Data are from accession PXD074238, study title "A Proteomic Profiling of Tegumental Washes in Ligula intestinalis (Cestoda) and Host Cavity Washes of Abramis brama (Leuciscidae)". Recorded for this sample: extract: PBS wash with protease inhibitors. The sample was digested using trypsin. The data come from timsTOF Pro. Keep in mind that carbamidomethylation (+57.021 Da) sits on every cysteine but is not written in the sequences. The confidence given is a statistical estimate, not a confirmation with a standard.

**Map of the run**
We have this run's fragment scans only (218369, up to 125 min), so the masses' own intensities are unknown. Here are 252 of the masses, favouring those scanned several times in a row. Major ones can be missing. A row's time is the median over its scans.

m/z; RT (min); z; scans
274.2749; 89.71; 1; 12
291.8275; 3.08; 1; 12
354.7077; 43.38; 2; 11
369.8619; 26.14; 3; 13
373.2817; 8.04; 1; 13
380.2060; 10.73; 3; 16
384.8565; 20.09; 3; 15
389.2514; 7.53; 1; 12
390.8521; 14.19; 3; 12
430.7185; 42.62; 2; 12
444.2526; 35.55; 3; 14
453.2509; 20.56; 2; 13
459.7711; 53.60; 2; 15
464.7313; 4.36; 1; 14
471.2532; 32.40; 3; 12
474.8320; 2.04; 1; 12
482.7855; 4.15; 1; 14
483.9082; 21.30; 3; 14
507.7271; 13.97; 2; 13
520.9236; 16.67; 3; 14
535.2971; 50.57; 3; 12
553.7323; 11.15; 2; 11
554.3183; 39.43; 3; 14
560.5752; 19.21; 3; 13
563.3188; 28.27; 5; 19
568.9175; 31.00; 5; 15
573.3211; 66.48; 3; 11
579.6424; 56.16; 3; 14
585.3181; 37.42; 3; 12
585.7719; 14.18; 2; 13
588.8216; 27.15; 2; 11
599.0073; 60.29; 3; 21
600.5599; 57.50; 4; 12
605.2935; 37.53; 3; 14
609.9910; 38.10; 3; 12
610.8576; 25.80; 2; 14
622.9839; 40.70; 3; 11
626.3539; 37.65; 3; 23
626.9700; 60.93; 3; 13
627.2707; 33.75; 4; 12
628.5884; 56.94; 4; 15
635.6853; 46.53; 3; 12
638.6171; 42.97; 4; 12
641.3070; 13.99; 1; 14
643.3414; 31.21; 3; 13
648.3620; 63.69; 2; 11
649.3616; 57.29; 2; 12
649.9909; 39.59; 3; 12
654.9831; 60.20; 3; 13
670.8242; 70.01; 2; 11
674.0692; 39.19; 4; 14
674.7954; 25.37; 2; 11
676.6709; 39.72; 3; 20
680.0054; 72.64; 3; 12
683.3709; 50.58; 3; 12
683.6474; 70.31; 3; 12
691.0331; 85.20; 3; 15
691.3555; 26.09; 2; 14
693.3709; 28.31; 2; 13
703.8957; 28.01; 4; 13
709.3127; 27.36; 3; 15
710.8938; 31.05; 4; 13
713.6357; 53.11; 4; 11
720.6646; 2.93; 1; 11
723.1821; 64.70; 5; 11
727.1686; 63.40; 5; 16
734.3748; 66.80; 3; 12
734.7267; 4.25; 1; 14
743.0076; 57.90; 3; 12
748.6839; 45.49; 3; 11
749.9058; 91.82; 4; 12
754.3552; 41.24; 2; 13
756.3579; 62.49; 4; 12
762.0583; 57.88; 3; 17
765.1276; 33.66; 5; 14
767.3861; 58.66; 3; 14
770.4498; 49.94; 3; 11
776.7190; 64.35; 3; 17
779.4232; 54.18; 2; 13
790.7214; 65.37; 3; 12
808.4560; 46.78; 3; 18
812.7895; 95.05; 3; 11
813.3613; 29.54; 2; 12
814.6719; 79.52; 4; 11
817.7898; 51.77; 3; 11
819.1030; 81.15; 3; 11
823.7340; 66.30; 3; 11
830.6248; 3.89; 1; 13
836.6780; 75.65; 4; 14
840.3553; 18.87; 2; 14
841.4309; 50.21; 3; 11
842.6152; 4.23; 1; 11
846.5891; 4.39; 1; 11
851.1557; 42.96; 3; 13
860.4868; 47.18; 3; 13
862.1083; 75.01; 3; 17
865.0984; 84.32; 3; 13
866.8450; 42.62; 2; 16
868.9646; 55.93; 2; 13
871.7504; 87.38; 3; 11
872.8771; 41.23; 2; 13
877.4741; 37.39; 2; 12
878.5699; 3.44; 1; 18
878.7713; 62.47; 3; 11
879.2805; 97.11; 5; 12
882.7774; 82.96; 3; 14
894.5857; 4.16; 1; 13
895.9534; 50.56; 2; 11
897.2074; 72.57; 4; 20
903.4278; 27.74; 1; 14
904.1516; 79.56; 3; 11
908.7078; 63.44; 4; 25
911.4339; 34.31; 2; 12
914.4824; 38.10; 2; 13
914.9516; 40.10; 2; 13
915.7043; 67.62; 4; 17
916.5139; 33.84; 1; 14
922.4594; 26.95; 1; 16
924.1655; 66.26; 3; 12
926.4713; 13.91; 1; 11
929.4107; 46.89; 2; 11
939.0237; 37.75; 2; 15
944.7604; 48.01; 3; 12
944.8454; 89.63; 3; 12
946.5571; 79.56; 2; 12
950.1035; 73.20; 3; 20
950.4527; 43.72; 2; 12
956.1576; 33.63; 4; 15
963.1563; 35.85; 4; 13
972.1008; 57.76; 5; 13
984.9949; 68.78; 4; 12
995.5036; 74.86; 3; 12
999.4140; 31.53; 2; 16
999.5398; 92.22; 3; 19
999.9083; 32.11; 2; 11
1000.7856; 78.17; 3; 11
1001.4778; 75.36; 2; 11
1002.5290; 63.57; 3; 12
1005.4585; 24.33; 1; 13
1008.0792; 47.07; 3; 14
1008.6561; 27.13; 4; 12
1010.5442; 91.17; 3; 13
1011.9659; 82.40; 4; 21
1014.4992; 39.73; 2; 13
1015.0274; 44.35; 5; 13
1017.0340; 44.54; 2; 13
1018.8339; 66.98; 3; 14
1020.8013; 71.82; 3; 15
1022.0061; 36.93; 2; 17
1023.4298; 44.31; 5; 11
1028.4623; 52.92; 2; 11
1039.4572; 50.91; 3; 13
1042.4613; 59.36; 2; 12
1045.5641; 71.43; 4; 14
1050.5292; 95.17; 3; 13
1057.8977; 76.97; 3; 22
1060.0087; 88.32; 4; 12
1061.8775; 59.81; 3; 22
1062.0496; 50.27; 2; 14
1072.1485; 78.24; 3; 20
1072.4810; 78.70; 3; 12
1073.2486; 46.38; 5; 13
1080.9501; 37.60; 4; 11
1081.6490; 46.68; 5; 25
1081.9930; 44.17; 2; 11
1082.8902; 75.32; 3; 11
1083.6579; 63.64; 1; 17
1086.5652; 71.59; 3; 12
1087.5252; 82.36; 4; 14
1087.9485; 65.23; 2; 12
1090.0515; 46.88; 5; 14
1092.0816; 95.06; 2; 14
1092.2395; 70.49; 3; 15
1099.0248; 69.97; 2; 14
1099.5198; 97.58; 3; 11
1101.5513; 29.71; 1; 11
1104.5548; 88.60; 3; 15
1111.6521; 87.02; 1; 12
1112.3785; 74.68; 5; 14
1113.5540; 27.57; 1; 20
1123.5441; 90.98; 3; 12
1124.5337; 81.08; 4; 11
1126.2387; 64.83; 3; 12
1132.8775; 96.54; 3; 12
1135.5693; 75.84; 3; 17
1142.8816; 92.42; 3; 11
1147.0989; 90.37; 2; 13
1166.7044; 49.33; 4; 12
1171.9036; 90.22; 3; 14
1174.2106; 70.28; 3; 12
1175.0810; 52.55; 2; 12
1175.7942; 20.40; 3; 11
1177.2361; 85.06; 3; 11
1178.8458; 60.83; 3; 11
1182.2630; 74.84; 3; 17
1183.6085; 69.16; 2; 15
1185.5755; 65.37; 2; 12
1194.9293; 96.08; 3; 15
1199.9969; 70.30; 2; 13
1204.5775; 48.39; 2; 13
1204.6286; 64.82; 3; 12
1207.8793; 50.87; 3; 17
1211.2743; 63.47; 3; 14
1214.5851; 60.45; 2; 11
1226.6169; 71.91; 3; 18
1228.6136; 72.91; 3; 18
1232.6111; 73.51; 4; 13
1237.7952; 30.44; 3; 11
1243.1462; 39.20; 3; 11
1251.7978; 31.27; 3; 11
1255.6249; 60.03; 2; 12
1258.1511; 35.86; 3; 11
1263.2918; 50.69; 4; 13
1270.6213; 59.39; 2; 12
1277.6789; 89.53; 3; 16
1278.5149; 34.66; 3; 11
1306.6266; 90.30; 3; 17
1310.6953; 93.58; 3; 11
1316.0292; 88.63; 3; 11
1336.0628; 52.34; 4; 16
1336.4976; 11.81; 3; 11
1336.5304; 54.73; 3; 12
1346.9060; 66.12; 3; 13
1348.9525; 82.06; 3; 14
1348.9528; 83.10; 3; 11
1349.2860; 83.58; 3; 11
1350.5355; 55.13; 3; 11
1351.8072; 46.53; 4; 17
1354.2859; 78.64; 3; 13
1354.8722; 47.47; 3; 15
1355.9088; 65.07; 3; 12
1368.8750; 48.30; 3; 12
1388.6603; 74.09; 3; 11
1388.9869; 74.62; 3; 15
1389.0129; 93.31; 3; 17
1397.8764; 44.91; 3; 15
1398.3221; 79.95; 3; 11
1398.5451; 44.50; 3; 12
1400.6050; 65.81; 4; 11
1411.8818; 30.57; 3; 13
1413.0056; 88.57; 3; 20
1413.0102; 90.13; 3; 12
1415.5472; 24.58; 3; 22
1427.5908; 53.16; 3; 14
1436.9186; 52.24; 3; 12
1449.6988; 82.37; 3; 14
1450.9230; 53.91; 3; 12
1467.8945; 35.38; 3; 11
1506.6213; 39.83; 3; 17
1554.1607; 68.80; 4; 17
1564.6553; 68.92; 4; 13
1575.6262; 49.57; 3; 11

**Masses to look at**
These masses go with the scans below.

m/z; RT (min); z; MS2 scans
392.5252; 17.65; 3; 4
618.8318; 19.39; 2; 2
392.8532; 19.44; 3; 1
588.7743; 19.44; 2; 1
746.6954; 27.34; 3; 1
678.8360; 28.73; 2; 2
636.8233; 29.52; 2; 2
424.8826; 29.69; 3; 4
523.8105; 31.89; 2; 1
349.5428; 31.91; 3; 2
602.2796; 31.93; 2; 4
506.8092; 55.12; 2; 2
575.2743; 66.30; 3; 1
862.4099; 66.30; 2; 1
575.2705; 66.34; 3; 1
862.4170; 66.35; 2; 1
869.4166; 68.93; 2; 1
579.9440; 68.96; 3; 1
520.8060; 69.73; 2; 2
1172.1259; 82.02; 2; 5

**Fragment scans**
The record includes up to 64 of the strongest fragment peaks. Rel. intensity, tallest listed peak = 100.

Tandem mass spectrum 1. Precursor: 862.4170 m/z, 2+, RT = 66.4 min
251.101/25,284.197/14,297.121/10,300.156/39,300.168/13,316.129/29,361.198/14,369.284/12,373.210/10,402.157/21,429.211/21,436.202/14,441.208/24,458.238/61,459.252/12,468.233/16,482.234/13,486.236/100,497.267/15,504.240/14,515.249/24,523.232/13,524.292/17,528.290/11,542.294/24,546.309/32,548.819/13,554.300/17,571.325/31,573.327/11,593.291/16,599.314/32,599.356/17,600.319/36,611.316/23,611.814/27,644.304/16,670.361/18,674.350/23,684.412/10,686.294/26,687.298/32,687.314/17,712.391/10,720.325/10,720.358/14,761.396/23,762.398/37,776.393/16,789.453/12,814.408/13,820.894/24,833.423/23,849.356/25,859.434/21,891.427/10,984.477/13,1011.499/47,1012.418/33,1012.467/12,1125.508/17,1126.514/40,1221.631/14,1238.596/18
Candidate: GLEWIIYYYSDSSK (confident)
Fragment annotation:
y4: 436.202
y5: 523.232
y6: 686.294
y7: 849.356
y8: 1012.418
y9: 1125.508
y10: 1238.596
b3: 300.156
b4: 486.236
b5: 599.314
b6: 712.391
b4-H2O: 468.233
a4: 458.238
int. LEW: 429.211
int. LEWI: 542.294

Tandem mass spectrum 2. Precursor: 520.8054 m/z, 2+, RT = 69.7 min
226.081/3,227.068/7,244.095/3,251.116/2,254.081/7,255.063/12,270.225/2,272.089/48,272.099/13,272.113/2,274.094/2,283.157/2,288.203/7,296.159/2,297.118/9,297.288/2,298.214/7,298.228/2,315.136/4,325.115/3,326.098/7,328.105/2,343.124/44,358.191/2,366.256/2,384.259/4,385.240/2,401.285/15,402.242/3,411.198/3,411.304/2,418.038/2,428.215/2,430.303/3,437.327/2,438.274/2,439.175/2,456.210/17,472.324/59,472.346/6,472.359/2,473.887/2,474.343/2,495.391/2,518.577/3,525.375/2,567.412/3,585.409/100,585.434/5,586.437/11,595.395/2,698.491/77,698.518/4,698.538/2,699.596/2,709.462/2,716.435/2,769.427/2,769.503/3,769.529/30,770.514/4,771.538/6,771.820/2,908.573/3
Candidate: [Formyl]-NEALIALLR (likely)
Fragment annotation:
y2: 288.203
y3: 401.285
y4: 472.324
y5: 585.409
y6: 698.491
y7: 769.529
b2: 272.089
b3: 343.124
b4: 456.210
y3-NH3: 384.259
b2-H2O: 254.081
b2-NH3: 255.063
b3-H2O: 325.115
b3-NH3: 326.098
b4-NH3: 439.175
a2: 244.095
a4: 428.215
int. ALI: 298.214

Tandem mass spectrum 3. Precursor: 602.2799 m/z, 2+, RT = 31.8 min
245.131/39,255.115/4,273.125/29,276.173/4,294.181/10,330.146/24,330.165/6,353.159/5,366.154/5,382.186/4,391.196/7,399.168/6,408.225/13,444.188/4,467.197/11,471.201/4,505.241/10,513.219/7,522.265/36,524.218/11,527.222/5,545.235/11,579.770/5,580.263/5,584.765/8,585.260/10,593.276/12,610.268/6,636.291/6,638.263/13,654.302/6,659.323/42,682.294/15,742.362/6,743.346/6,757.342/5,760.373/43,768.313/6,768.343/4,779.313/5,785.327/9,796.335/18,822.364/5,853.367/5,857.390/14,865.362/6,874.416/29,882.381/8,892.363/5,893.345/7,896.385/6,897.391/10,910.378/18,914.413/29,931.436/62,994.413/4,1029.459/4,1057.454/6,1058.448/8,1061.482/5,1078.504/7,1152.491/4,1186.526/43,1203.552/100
Candidate: [Formyl]-PFGNTHNNFK (probable)
Fragment annotation:
y2: 294.181
y3: 408.225
y4: 522.265
y5: 659.323
y5^2+: 330.165
y6: 760.373
y7: 874.416
y8: 931.436
y9: 1078.504
b2: 273.125
b3: 330.146
b4: 444.188
b5: 545.235
b6: 682.294
b7: 796.335
b8: 910.378
b9: 1057.454
y2-H2O: 276.173
y3-NH3: 391.196
y4-NH3: 505.241
y6-H2O: 742.362
y6-NH3: 743.346
y7-NH3: 857.390
y8-NH3: 914.413
y9-NH3: 1061.482
b2-H2O: 255.115
b5-H2O: 527.222
b7-NH3: 779.313
b8-H2O: 892.363
b8-NH3: 893.345
a2: 245.131
a6: 654.302
a7: 768.343
a8: 882.381
a9: 1029.459
precursor-H2O^2+: 593.276
precursor: 1203.552
int. NTH: 353.159
int. HNN: 366.154
int. NTHN: 467.197
int. HNNF: 513.219

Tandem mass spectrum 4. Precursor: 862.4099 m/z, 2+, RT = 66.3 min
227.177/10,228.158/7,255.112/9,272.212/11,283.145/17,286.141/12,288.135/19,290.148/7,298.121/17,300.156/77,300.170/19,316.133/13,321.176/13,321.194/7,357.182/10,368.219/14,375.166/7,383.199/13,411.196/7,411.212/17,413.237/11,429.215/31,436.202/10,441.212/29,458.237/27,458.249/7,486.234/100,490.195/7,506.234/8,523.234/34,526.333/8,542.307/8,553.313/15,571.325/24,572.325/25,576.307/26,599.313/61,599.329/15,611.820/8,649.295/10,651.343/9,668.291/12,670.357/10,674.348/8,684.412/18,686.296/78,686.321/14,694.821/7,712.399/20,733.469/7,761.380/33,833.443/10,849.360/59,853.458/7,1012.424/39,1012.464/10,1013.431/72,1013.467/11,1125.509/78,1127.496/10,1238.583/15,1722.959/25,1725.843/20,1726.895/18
Same precursor as scan 1 and at about the same time. Shared peaks include scan 1's b6, y4, y5, y6, y7, y8, y9 and y10.
Candidate: GLEWIIYYYSDSSK (confident)
Fragment annotation:
y3: 321.176
y4: 436.202
y5: 523.234
y6: 686.296
y7: 849.360
y8: 1012.424
y9: 1125.509
y10: 1238.583
b3: 300.156
b4: 486.234
b5: 599.313
b6: 712.399
y6-H2O: 668.291
a4: 458.237
a5: 571.325
int. II: 227.177
int. WI: 300.170
int. LEW: 429.215
int. YYY: 490.195

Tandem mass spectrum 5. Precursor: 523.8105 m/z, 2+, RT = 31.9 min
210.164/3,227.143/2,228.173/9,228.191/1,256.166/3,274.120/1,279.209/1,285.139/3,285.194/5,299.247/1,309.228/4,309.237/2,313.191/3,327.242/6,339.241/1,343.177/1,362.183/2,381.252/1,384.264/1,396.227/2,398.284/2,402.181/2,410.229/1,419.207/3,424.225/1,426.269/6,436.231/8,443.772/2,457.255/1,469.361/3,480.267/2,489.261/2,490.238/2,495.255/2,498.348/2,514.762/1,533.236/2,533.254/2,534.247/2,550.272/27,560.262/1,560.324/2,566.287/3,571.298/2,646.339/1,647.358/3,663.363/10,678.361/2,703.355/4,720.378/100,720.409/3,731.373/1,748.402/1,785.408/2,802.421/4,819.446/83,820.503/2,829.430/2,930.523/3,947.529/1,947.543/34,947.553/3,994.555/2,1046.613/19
Candidate: VKVGINGFGR (confident)
Fragment annotation:
y4: 436.231
y5: 550.272
y6: 663.363
y7: 720.378
y8: 819.446
y8^2+: 410.229
y9: 947.543
b2: 228.173
b3: 327.242
b4: 384.264
y3-NH3: 362.183
y4-NH3: 419.207
y5-NH3: 533.254
y6-NH3: 646.339
y7-NH3: 703.355
y8-NH3: 802.421
y9-NH3: 930.523
b2-H2O: 210.164
b3-H2O: 309.228
a3: 299.247
precursor: 1046.613
int. KVG: 285.194

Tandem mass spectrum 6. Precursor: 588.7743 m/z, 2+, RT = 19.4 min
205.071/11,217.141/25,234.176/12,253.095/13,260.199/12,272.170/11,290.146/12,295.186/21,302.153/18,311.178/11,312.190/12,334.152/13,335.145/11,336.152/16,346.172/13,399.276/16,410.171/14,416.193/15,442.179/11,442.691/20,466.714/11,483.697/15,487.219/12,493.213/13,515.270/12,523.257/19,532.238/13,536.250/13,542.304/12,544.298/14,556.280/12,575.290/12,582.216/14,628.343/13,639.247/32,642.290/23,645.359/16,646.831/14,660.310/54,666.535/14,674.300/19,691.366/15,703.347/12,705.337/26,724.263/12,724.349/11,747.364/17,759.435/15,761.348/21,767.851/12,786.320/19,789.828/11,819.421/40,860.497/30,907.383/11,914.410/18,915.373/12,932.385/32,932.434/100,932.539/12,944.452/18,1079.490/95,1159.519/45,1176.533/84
Candidate: PFGNTHN[Deamidated]NFK (likely); or PFGNTHNN[Deamidated]FK (unlikely)
Fragment annotation under the best match:
y4: 523.257
y5: 660.310
y6: 761.348
y8: 932.434
y8^2+: 466.714
y9: 1079.490
b3: 302.153
b4: 416.193
y8-H2O: 914.410

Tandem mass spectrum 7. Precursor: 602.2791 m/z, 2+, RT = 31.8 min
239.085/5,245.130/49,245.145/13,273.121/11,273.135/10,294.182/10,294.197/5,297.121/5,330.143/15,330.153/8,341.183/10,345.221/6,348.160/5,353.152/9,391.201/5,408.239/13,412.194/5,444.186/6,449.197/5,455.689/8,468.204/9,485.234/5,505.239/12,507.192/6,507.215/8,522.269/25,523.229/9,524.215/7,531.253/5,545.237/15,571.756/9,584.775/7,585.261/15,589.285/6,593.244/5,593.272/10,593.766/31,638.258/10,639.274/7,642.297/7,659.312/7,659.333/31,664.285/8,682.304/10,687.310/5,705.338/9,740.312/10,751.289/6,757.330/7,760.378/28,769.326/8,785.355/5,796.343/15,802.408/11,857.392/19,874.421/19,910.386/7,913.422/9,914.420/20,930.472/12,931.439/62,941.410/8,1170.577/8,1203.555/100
Same precursor as scan 3 and at about the same time. Recurring here: scan 3's b7, b8, y2, y4, y5, y6, y7 and y8.
Candidate: [Formyl]-PFGNTHNNFK (probable)
Fragment annotation:
y2: 294.182
y4: 522.269
y5: 659.333
y6: 760.378
y7: 874.421
y8: 931.439
b2: 273.121
b3: 330.143
b4: 444.186
b5: 545.237
b6: 682.304
b7: 796.343
b8: 910.386
b8^2+: 455.689
y3-NH3: 391.201
y4-NH3: 505.239
y5-NH3: 642.297
y7-NH3: 857.392
y8-H2O: 913.422
y8-NH3: 914.420
y9-NH3^2+: 531.253
b6-H2O: 664.285
a2: 245.130
precursor-H2O^2+: 593.272
precursor-NH3^2+: 593.766
precursor: 1203.555

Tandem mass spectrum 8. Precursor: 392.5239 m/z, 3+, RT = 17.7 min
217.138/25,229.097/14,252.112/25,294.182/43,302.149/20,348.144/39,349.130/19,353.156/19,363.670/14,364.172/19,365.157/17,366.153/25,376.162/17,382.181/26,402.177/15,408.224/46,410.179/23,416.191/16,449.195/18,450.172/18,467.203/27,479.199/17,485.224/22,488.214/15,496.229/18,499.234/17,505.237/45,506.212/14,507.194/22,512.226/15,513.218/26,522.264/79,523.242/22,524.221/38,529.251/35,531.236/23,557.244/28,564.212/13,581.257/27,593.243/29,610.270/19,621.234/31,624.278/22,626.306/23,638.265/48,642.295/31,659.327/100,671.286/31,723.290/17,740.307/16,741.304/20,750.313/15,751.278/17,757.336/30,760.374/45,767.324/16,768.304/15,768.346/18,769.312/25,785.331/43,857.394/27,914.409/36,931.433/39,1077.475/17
Against scan 7, this peptide measures about 27.99 Da lighter. The peaks in common include scan 7's y2, y4, y5, y6 and y8. Shifted by that mass: that scan's b3 to 302.149, b4 to 416.191, b7 to 768.346.
Candidate: PFGNTHNNFK (confident)
Fragment annotation:
y2: 294.182
y3: 408.224
y4: 522.264
y5: 659.327
y6: 760.374
y8: 931.433
b3: 302.149
b4: 416.191
b7: 768.346
y4-NH3: 505.237
y5-NH3: 642.295
y7-NH3: 857.394
y8-NH3: 914.409
y9-NH3^2+: 531.236
b5-H2O: 499.234
b7-NH3^2+: 376.162
int. NTH: 353.156
int. HNN: 366.153
int. GNTH: 410.179
int. NTHN: 467.203
int. HNNF: 513.218

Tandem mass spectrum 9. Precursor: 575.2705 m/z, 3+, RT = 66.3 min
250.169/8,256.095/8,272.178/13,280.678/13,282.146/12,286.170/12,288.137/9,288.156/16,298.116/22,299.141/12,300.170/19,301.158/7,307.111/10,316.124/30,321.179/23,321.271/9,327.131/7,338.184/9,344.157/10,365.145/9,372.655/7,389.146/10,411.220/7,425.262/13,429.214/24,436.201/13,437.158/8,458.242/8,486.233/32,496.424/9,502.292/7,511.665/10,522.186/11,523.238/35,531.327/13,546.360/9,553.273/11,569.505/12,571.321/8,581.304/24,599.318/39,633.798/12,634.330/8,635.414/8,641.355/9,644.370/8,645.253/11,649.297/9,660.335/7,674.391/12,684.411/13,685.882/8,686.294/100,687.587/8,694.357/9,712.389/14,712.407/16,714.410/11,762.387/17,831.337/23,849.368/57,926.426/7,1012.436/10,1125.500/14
Same neutral mass as scan 4, in a different charge state and at about the same time. The peaks in common include scan 4's b6, y3, y4, y5, y6, y7, y8 and y9.
Candidate: GLEWIIYYYSDSSK (probable)
Fragment annotation:
y3: 321.179
y4: 436.201
y5: 523.238
y6: 686.294
y7: 849.368
y8: 1012.436
y9: 1125.500
b4: 486.233
b5: 599.318
b6: 712.407
y7-H2O: 831.337
b3-H2O: 282.146
b5-H2O: 581.304
a4: 458.242
a5: 571.321
a6: 684.411
int. WI-CO: 272.178
int. WI: 300.170
int. LEW: 429.214

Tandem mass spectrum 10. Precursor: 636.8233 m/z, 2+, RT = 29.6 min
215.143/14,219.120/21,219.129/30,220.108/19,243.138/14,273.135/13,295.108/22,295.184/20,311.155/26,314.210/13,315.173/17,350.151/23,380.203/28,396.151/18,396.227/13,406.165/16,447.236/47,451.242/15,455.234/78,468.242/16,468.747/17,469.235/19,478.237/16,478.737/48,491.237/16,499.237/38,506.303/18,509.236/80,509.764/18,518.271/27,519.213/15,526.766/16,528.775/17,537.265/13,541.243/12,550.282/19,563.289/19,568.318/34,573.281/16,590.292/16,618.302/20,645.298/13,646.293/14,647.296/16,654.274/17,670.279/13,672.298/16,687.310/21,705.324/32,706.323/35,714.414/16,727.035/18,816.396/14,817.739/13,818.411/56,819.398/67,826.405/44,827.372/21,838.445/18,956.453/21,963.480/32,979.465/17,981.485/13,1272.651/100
Candidate: FAVHLEEHYK (confident)
Fragment annotation:
y3: 447.236
y5: 705.324
y6: 818.411
y7^2+: 478.237
y9^2+: 563.289
b4: 455.234
b5: 568.318
b7: 826.405
b8: 963.480
y5-H2O: 687.310
y7-H2O^2+: 469.235
int. EEH: 396.151
int. HLEE: 509.236

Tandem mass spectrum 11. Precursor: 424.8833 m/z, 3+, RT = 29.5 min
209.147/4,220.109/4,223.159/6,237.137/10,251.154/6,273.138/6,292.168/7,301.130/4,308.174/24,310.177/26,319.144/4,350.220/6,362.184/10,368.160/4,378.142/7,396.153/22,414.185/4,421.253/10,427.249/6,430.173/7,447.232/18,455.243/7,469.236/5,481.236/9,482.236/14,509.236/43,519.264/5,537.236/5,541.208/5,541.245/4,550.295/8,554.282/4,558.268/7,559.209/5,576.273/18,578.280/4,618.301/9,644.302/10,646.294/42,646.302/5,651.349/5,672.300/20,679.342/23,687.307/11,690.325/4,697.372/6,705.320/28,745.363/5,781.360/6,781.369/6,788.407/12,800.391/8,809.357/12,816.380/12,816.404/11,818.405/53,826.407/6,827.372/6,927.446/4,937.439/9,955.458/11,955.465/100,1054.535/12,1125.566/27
Same neutral mass as scan 10, at another charge and at about the same time. Shared peaks include that scan's b4, b7, y3, y5 and y6.
Candidate: FAVHLEEHYK (confident)
Fragment annotation:
y2: 310.177
y3: 447.232
y4: 576.273
y5: 705.320
y6: 818.405
y7: 955.465
y8: 1054.535
y9: 1125.566
b4: 455.243
b6: 697.372
b7: 826.407
b8^2+: 482.236
y2-H2O: 292.168
y4-H2O: 558.268
y5-H2O: 687.307
y6-H2O: 800.391
y7-H2O: 937.439
y7-H2O^2+: 469.236
y8-NH3^2+: 519.264
y9-H2O^2+: 554.282
int. VH: 237.137
int. HY: 301.130
int. AVH: 308.174
int. VHL: 350.220
int. EEH-H2O: 378.142
int. EEH: 396.153
int. AVHL: 421.253
int. EHY: 430.173
int. HLEE: 509.236

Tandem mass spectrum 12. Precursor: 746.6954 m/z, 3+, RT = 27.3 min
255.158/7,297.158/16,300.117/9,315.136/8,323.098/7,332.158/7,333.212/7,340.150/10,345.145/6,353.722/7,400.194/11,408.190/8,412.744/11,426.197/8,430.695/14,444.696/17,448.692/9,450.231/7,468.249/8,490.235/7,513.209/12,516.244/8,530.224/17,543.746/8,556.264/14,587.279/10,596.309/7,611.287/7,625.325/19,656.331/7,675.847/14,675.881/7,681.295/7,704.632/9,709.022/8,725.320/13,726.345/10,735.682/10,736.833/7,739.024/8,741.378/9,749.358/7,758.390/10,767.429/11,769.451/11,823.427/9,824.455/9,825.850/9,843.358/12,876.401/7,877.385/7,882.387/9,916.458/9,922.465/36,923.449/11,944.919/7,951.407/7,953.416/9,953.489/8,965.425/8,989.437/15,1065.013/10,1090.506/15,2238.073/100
Candidate: DGTHTVNYTPAQEGPHTVSVK (probable)
Fragment annotation:
y3: 333.212
y7: 767.429
y8: 824.455
y9: 953.489
y12^2+: 625.325
y13^2+: 675.847
b6: 611.287
b7: 725.320
b8^2+: 444.696
b9: 989.437
b10^2+: 543.746
y9-H2O^2+: 468.249
b18-NH3^2+: 944.919
precursor: 2238.073

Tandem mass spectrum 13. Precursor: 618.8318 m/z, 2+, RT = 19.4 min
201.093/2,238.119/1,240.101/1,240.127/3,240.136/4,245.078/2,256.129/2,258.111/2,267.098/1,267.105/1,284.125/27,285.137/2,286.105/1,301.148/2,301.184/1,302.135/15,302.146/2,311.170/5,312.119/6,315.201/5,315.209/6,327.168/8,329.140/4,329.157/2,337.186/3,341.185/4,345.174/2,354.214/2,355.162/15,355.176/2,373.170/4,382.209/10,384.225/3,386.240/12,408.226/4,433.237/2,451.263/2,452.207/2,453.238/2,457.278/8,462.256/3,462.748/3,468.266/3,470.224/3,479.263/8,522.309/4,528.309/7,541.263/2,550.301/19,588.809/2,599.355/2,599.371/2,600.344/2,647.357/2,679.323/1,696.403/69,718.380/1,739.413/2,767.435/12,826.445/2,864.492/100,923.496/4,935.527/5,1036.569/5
Candidate: AETAPAPAAAAPAK (confident)
Fragment annotation:
y3: 315.201
y4: 386.240
y5: 457.278
y6: 528.309
y7: 599.355
y8: 696.403
y9: 767.435
y9^2+: 384.225
y10: 864.492
y11: 935.527
y11^2+: 468.266
y12: 1036.569
b3: 302.135
b4: 373.170
b5: 470.224
b6: 541.263
b3-H2O: 284.125
b4-H2O: 355.162
b5-H2O: 452.207
a4: 345.174
int. APA: 240.136
int. APAA: 311.170
int. APAP: 337.186
int. PAAAA: 382.209
int. PAPAA: 408.226
int. PAPAAA: 479.263

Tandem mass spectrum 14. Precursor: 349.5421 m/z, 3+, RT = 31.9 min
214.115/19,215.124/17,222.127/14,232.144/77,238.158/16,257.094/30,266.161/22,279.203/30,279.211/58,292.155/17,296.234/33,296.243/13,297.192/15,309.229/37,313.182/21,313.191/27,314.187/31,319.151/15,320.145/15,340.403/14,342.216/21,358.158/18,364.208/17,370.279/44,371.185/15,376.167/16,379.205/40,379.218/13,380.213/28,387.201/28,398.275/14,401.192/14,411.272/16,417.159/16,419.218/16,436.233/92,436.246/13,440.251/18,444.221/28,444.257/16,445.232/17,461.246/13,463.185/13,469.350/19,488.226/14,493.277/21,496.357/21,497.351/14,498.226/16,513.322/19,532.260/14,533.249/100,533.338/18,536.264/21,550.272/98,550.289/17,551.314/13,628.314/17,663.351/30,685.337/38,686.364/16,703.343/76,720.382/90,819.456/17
The same neutral mass as scan 5, in a different charge state and at about the same time. Recurring here: scan 5's y4, y5, y6, y7 and y8.
Candidate: VKVGINGFGR (confident)
Fragment annotation:
y2: 232.144
y3: 379.205
y4: 436.233
y5: 550.272
y6: 663.351
y7: 720.382
y8: 819.456
b5: 497.351
y5-NH3: 533.249
y7-NH3: 703.343
b3-H2O: 309.229
b6-H2O^2+: 297.192
a5: 469.350
int. NGFG: 376.167

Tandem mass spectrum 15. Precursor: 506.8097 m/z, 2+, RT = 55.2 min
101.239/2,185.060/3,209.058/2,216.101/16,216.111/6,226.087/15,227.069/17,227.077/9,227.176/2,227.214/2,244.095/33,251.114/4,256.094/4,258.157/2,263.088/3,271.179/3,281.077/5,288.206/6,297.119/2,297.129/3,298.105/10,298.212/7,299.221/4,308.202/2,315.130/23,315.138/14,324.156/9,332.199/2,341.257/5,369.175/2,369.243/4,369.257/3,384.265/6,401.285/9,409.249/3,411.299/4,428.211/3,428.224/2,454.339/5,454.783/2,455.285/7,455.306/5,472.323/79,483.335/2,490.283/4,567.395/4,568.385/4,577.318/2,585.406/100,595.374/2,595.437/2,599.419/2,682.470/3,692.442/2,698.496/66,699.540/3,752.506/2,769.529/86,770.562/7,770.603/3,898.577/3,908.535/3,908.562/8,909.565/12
Candidate: NEALIALLR (confident)
Fragment annotation:
y2: 288.206
y3: 401.285
y4: 472.323
y5: 585.406
y6: 698.496
y7: 769.529
y8: 898.577
b2: 244.095
b3: 315.130
b4: 428.211
y2-NH3: 271.179
y3-NH3: 384.265
y4-NH3: 455.306
y5-NH3: 568.385
y7-NH3: 752.506
b2-H2O: 226.087
b2-NH3: 227.069
b3-H2O: 297.119
b3-NH3: 298.105
a2: 216.101
int. LI: 227.176
int. ALI: 298.212
int. LIAL: 411.299

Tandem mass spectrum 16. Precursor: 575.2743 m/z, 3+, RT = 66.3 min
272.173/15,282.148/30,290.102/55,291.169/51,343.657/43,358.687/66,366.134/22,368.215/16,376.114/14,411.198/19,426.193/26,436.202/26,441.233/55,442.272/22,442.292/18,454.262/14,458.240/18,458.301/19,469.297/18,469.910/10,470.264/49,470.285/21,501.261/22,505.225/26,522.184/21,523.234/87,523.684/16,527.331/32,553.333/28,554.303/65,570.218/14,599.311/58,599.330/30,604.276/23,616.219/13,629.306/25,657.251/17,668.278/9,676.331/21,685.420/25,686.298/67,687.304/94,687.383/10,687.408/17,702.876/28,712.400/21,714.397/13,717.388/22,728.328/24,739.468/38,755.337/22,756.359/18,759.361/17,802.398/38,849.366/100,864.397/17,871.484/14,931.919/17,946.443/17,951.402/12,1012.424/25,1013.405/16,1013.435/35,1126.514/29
The same neutral mass as scan 4, at another charge and at about the same time. The peaks in common include that scan's b5, b6, y4, y5, y6, y7 and y8.
Candidate: GLEWIIYYYSDSSK (probable)
Fragment annotation:
y4: 436.202
y5: 523.234
y6: 686.298
y6^2+: 343.657
y7: 849.366
y8: 1012.424
b5: 599.311
b6: 712.400
y5-H2O: 505.225
b3-H2O: 282.148

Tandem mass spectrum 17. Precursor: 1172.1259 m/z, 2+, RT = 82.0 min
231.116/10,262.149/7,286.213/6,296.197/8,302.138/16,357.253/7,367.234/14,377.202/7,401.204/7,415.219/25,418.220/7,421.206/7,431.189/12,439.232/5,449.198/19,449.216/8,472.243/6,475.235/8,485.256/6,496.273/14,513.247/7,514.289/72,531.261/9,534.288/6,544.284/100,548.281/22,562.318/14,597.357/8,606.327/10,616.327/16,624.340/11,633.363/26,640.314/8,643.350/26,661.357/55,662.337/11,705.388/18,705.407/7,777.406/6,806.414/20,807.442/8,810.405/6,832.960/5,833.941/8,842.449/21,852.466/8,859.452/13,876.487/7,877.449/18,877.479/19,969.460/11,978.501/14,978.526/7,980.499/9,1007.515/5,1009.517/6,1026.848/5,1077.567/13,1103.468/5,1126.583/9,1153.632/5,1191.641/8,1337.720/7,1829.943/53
Candidate: TVIAELPPSSTGLSLTVS[Formyl]VCRK (unlikely); or TVIAELPPSSTGLSLTVSVCRK[Formyl] (unlikely); or TVIAELPPSSTGLSLT[Formyl]VSVCRK (unlikely)
Fragment annotation under the best match:
y4: 562.318
y7: 877.449
y9: 1077.567
y11^2+: 624.340
y17: 1829.943
b5: 514.289
b12: 1153.632
y7-H2O: 859.452
b3-H2O: 296.197
b4-H2O: 367.234
b5-H2O: 496.273
a3: 286.213
int. TVS[Formyl]V: 415.219

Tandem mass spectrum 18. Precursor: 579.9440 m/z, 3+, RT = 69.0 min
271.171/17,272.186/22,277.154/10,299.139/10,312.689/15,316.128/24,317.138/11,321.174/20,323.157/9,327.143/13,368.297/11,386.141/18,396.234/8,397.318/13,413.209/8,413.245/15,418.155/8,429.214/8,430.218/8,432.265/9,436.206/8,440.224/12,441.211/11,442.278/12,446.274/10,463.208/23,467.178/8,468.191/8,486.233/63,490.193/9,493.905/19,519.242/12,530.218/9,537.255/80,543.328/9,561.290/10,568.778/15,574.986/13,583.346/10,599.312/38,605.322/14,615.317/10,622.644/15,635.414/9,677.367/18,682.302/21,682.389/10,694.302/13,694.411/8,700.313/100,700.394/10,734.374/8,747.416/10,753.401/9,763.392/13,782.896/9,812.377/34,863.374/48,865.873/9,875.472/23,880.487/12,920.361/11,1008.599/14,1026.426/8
Candidate: no peptide assigned

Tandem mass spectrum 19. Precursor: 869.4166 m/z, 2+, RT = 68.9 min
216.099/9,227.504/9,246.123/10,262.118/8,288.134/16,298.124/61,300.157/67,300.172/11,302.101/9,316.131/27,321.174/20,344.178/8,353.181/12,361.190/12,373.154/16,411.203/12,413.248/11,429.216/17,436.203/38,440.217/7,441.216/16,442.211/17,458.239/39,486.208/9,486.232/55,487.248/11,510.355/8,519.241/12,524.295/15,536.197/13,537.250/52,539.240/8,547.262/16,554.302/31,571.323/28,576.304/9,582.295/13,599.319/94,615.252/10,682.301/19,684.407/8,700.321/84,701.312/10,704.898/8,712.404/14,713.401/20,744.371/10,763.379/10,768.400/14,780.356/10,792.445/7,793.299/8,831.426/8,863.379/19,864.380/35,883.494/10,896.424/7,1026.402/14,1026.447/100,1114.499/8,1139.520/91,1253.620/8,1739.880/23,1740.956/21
Candidate: unidentified

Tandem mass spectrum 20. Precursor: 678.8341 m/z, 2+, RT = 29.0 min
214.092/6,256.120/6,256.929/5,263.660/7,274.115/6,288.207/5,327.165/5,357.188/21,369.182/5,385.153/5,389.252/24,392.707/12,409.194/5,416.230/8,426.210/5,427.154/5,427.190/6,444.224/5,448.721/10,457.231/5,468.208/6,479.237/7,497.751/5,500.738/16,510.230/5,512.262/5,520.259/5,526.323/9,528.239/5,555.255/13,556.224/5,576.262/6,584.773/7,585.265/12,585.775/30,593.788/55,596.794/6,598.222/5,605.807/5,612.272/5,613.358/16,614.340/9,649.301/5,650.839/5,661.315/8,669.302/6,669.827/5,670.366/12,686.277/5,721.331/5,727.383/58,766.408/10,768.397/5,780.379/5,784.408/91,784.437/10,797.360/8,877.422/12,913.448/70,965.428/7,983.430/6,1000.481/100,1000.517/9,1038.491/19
Candidate: GLWSEGGGSHTIR (confident)
Fragment annotation:
y2: 288.207
y3: 389.252
y6: 670.366
y7: 727.383
y8: 784.408
y8^2+: 392.707
y9: 913.448
y9^2+: 457.231
y10: 1000.481
y10^2+: 500.738
y11^2+: 593.788
b3: 357.188
b4: 444.224
y6-NH3^2+: 327.165
y8-H2O: 766.408
y9-NH3^2+: 448.721
y11-H2O^2+: 584.773
y11-NH3^2+: 585.265
b4-H2O: 426.210
b5-H2O: 555.255
b6-H2O: 612.272
b7-H2O: 669.302
a4: 416.230
precursor-H2O^2+: 669.827

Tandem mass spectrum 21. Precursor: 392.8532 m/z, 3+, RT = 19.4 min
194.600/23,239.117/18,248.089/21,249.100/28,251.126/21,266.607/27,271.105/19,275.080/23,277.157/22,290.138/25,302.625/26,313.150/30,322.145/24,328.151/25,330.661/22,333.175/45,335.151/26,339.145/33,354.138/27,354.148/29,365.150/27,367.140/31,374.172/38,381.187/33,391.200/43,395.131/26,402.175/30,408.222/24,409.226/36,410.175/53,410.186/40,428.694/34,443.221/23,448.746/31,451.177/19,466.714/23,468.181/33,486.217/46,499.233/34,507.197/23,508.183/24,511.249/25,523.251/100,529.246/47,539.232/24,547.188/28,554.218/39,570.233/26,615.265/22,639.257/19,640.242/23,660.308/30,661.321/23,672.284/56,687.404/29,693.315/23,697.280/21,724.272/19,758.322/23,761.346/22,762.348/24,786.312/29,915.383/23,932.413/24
Relative to scan 8, the neutral mass is about 0.99 Da heavier. Recurring here: that scan's y3. Moved by the same mass: that scan's y4 to 523.251, y5 to 660.308, y6 to 761.346, y8 to 932.413.
Candidate: PFGNTHN[Deamidated]NFK (probable)
Fragment annotation:
y3: 408.222
y4: 523.251
y5: 660.308
y5^2+: 330.661
y6: 761.346
y6^2+: 381.187
y8: 932.413
y8^2+: 466.714
y2-NH3: 277.157
y3-NH3: 391.200
y5-NH3^2+: 322.145
y8-NH3: 915.383
b5-H2O: 499.233
int. THN[Deamidated]: 354.138
int. GNTH: 410.175
int. NTHN[Deamidated]: 468.181

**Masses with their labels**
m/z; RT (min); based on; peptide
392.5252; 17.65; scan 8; PFGNTHNNFK
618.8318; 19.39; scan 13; AETAPAPAAAAPAK
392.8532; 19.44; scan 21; PFGNTHN[Deamidated]NFK
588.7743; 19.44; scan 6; PFGNTHN[Deamidated]NFK (site uncertain)
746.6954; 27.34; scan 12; DGTHTVNYTPAQEGPHTVSVK
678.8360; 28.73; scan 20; GLWSEGGGSHTIR
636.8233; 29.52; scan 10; FAVHLEEHYK
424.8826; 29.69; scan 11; FAVHLEEHYK
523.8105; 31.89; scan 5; VKVGINGFGR
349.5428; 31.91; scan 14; VKVGINGFGR
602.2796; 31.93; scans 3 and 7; [Formyl]-PFGNTHNNFK
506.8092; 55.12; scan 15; NEALIALLR
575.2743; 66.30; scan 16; GLEWIIYYYSDSSK
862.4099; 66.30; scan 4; GLEWIIYYYSDSSK
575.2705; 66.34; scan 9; GLEWIIYYYSDSSK
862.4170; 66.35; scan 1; GLEWIIYYYSDSSK
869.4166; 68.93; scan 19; unknown
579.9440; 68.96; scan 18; unknown
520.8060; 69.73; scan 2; [Formyl]-NEALIALLR (uncertain)
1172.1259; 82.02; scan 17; TVIAELPPSSTGLSLTVS[Formyl]VCRK (only a guess)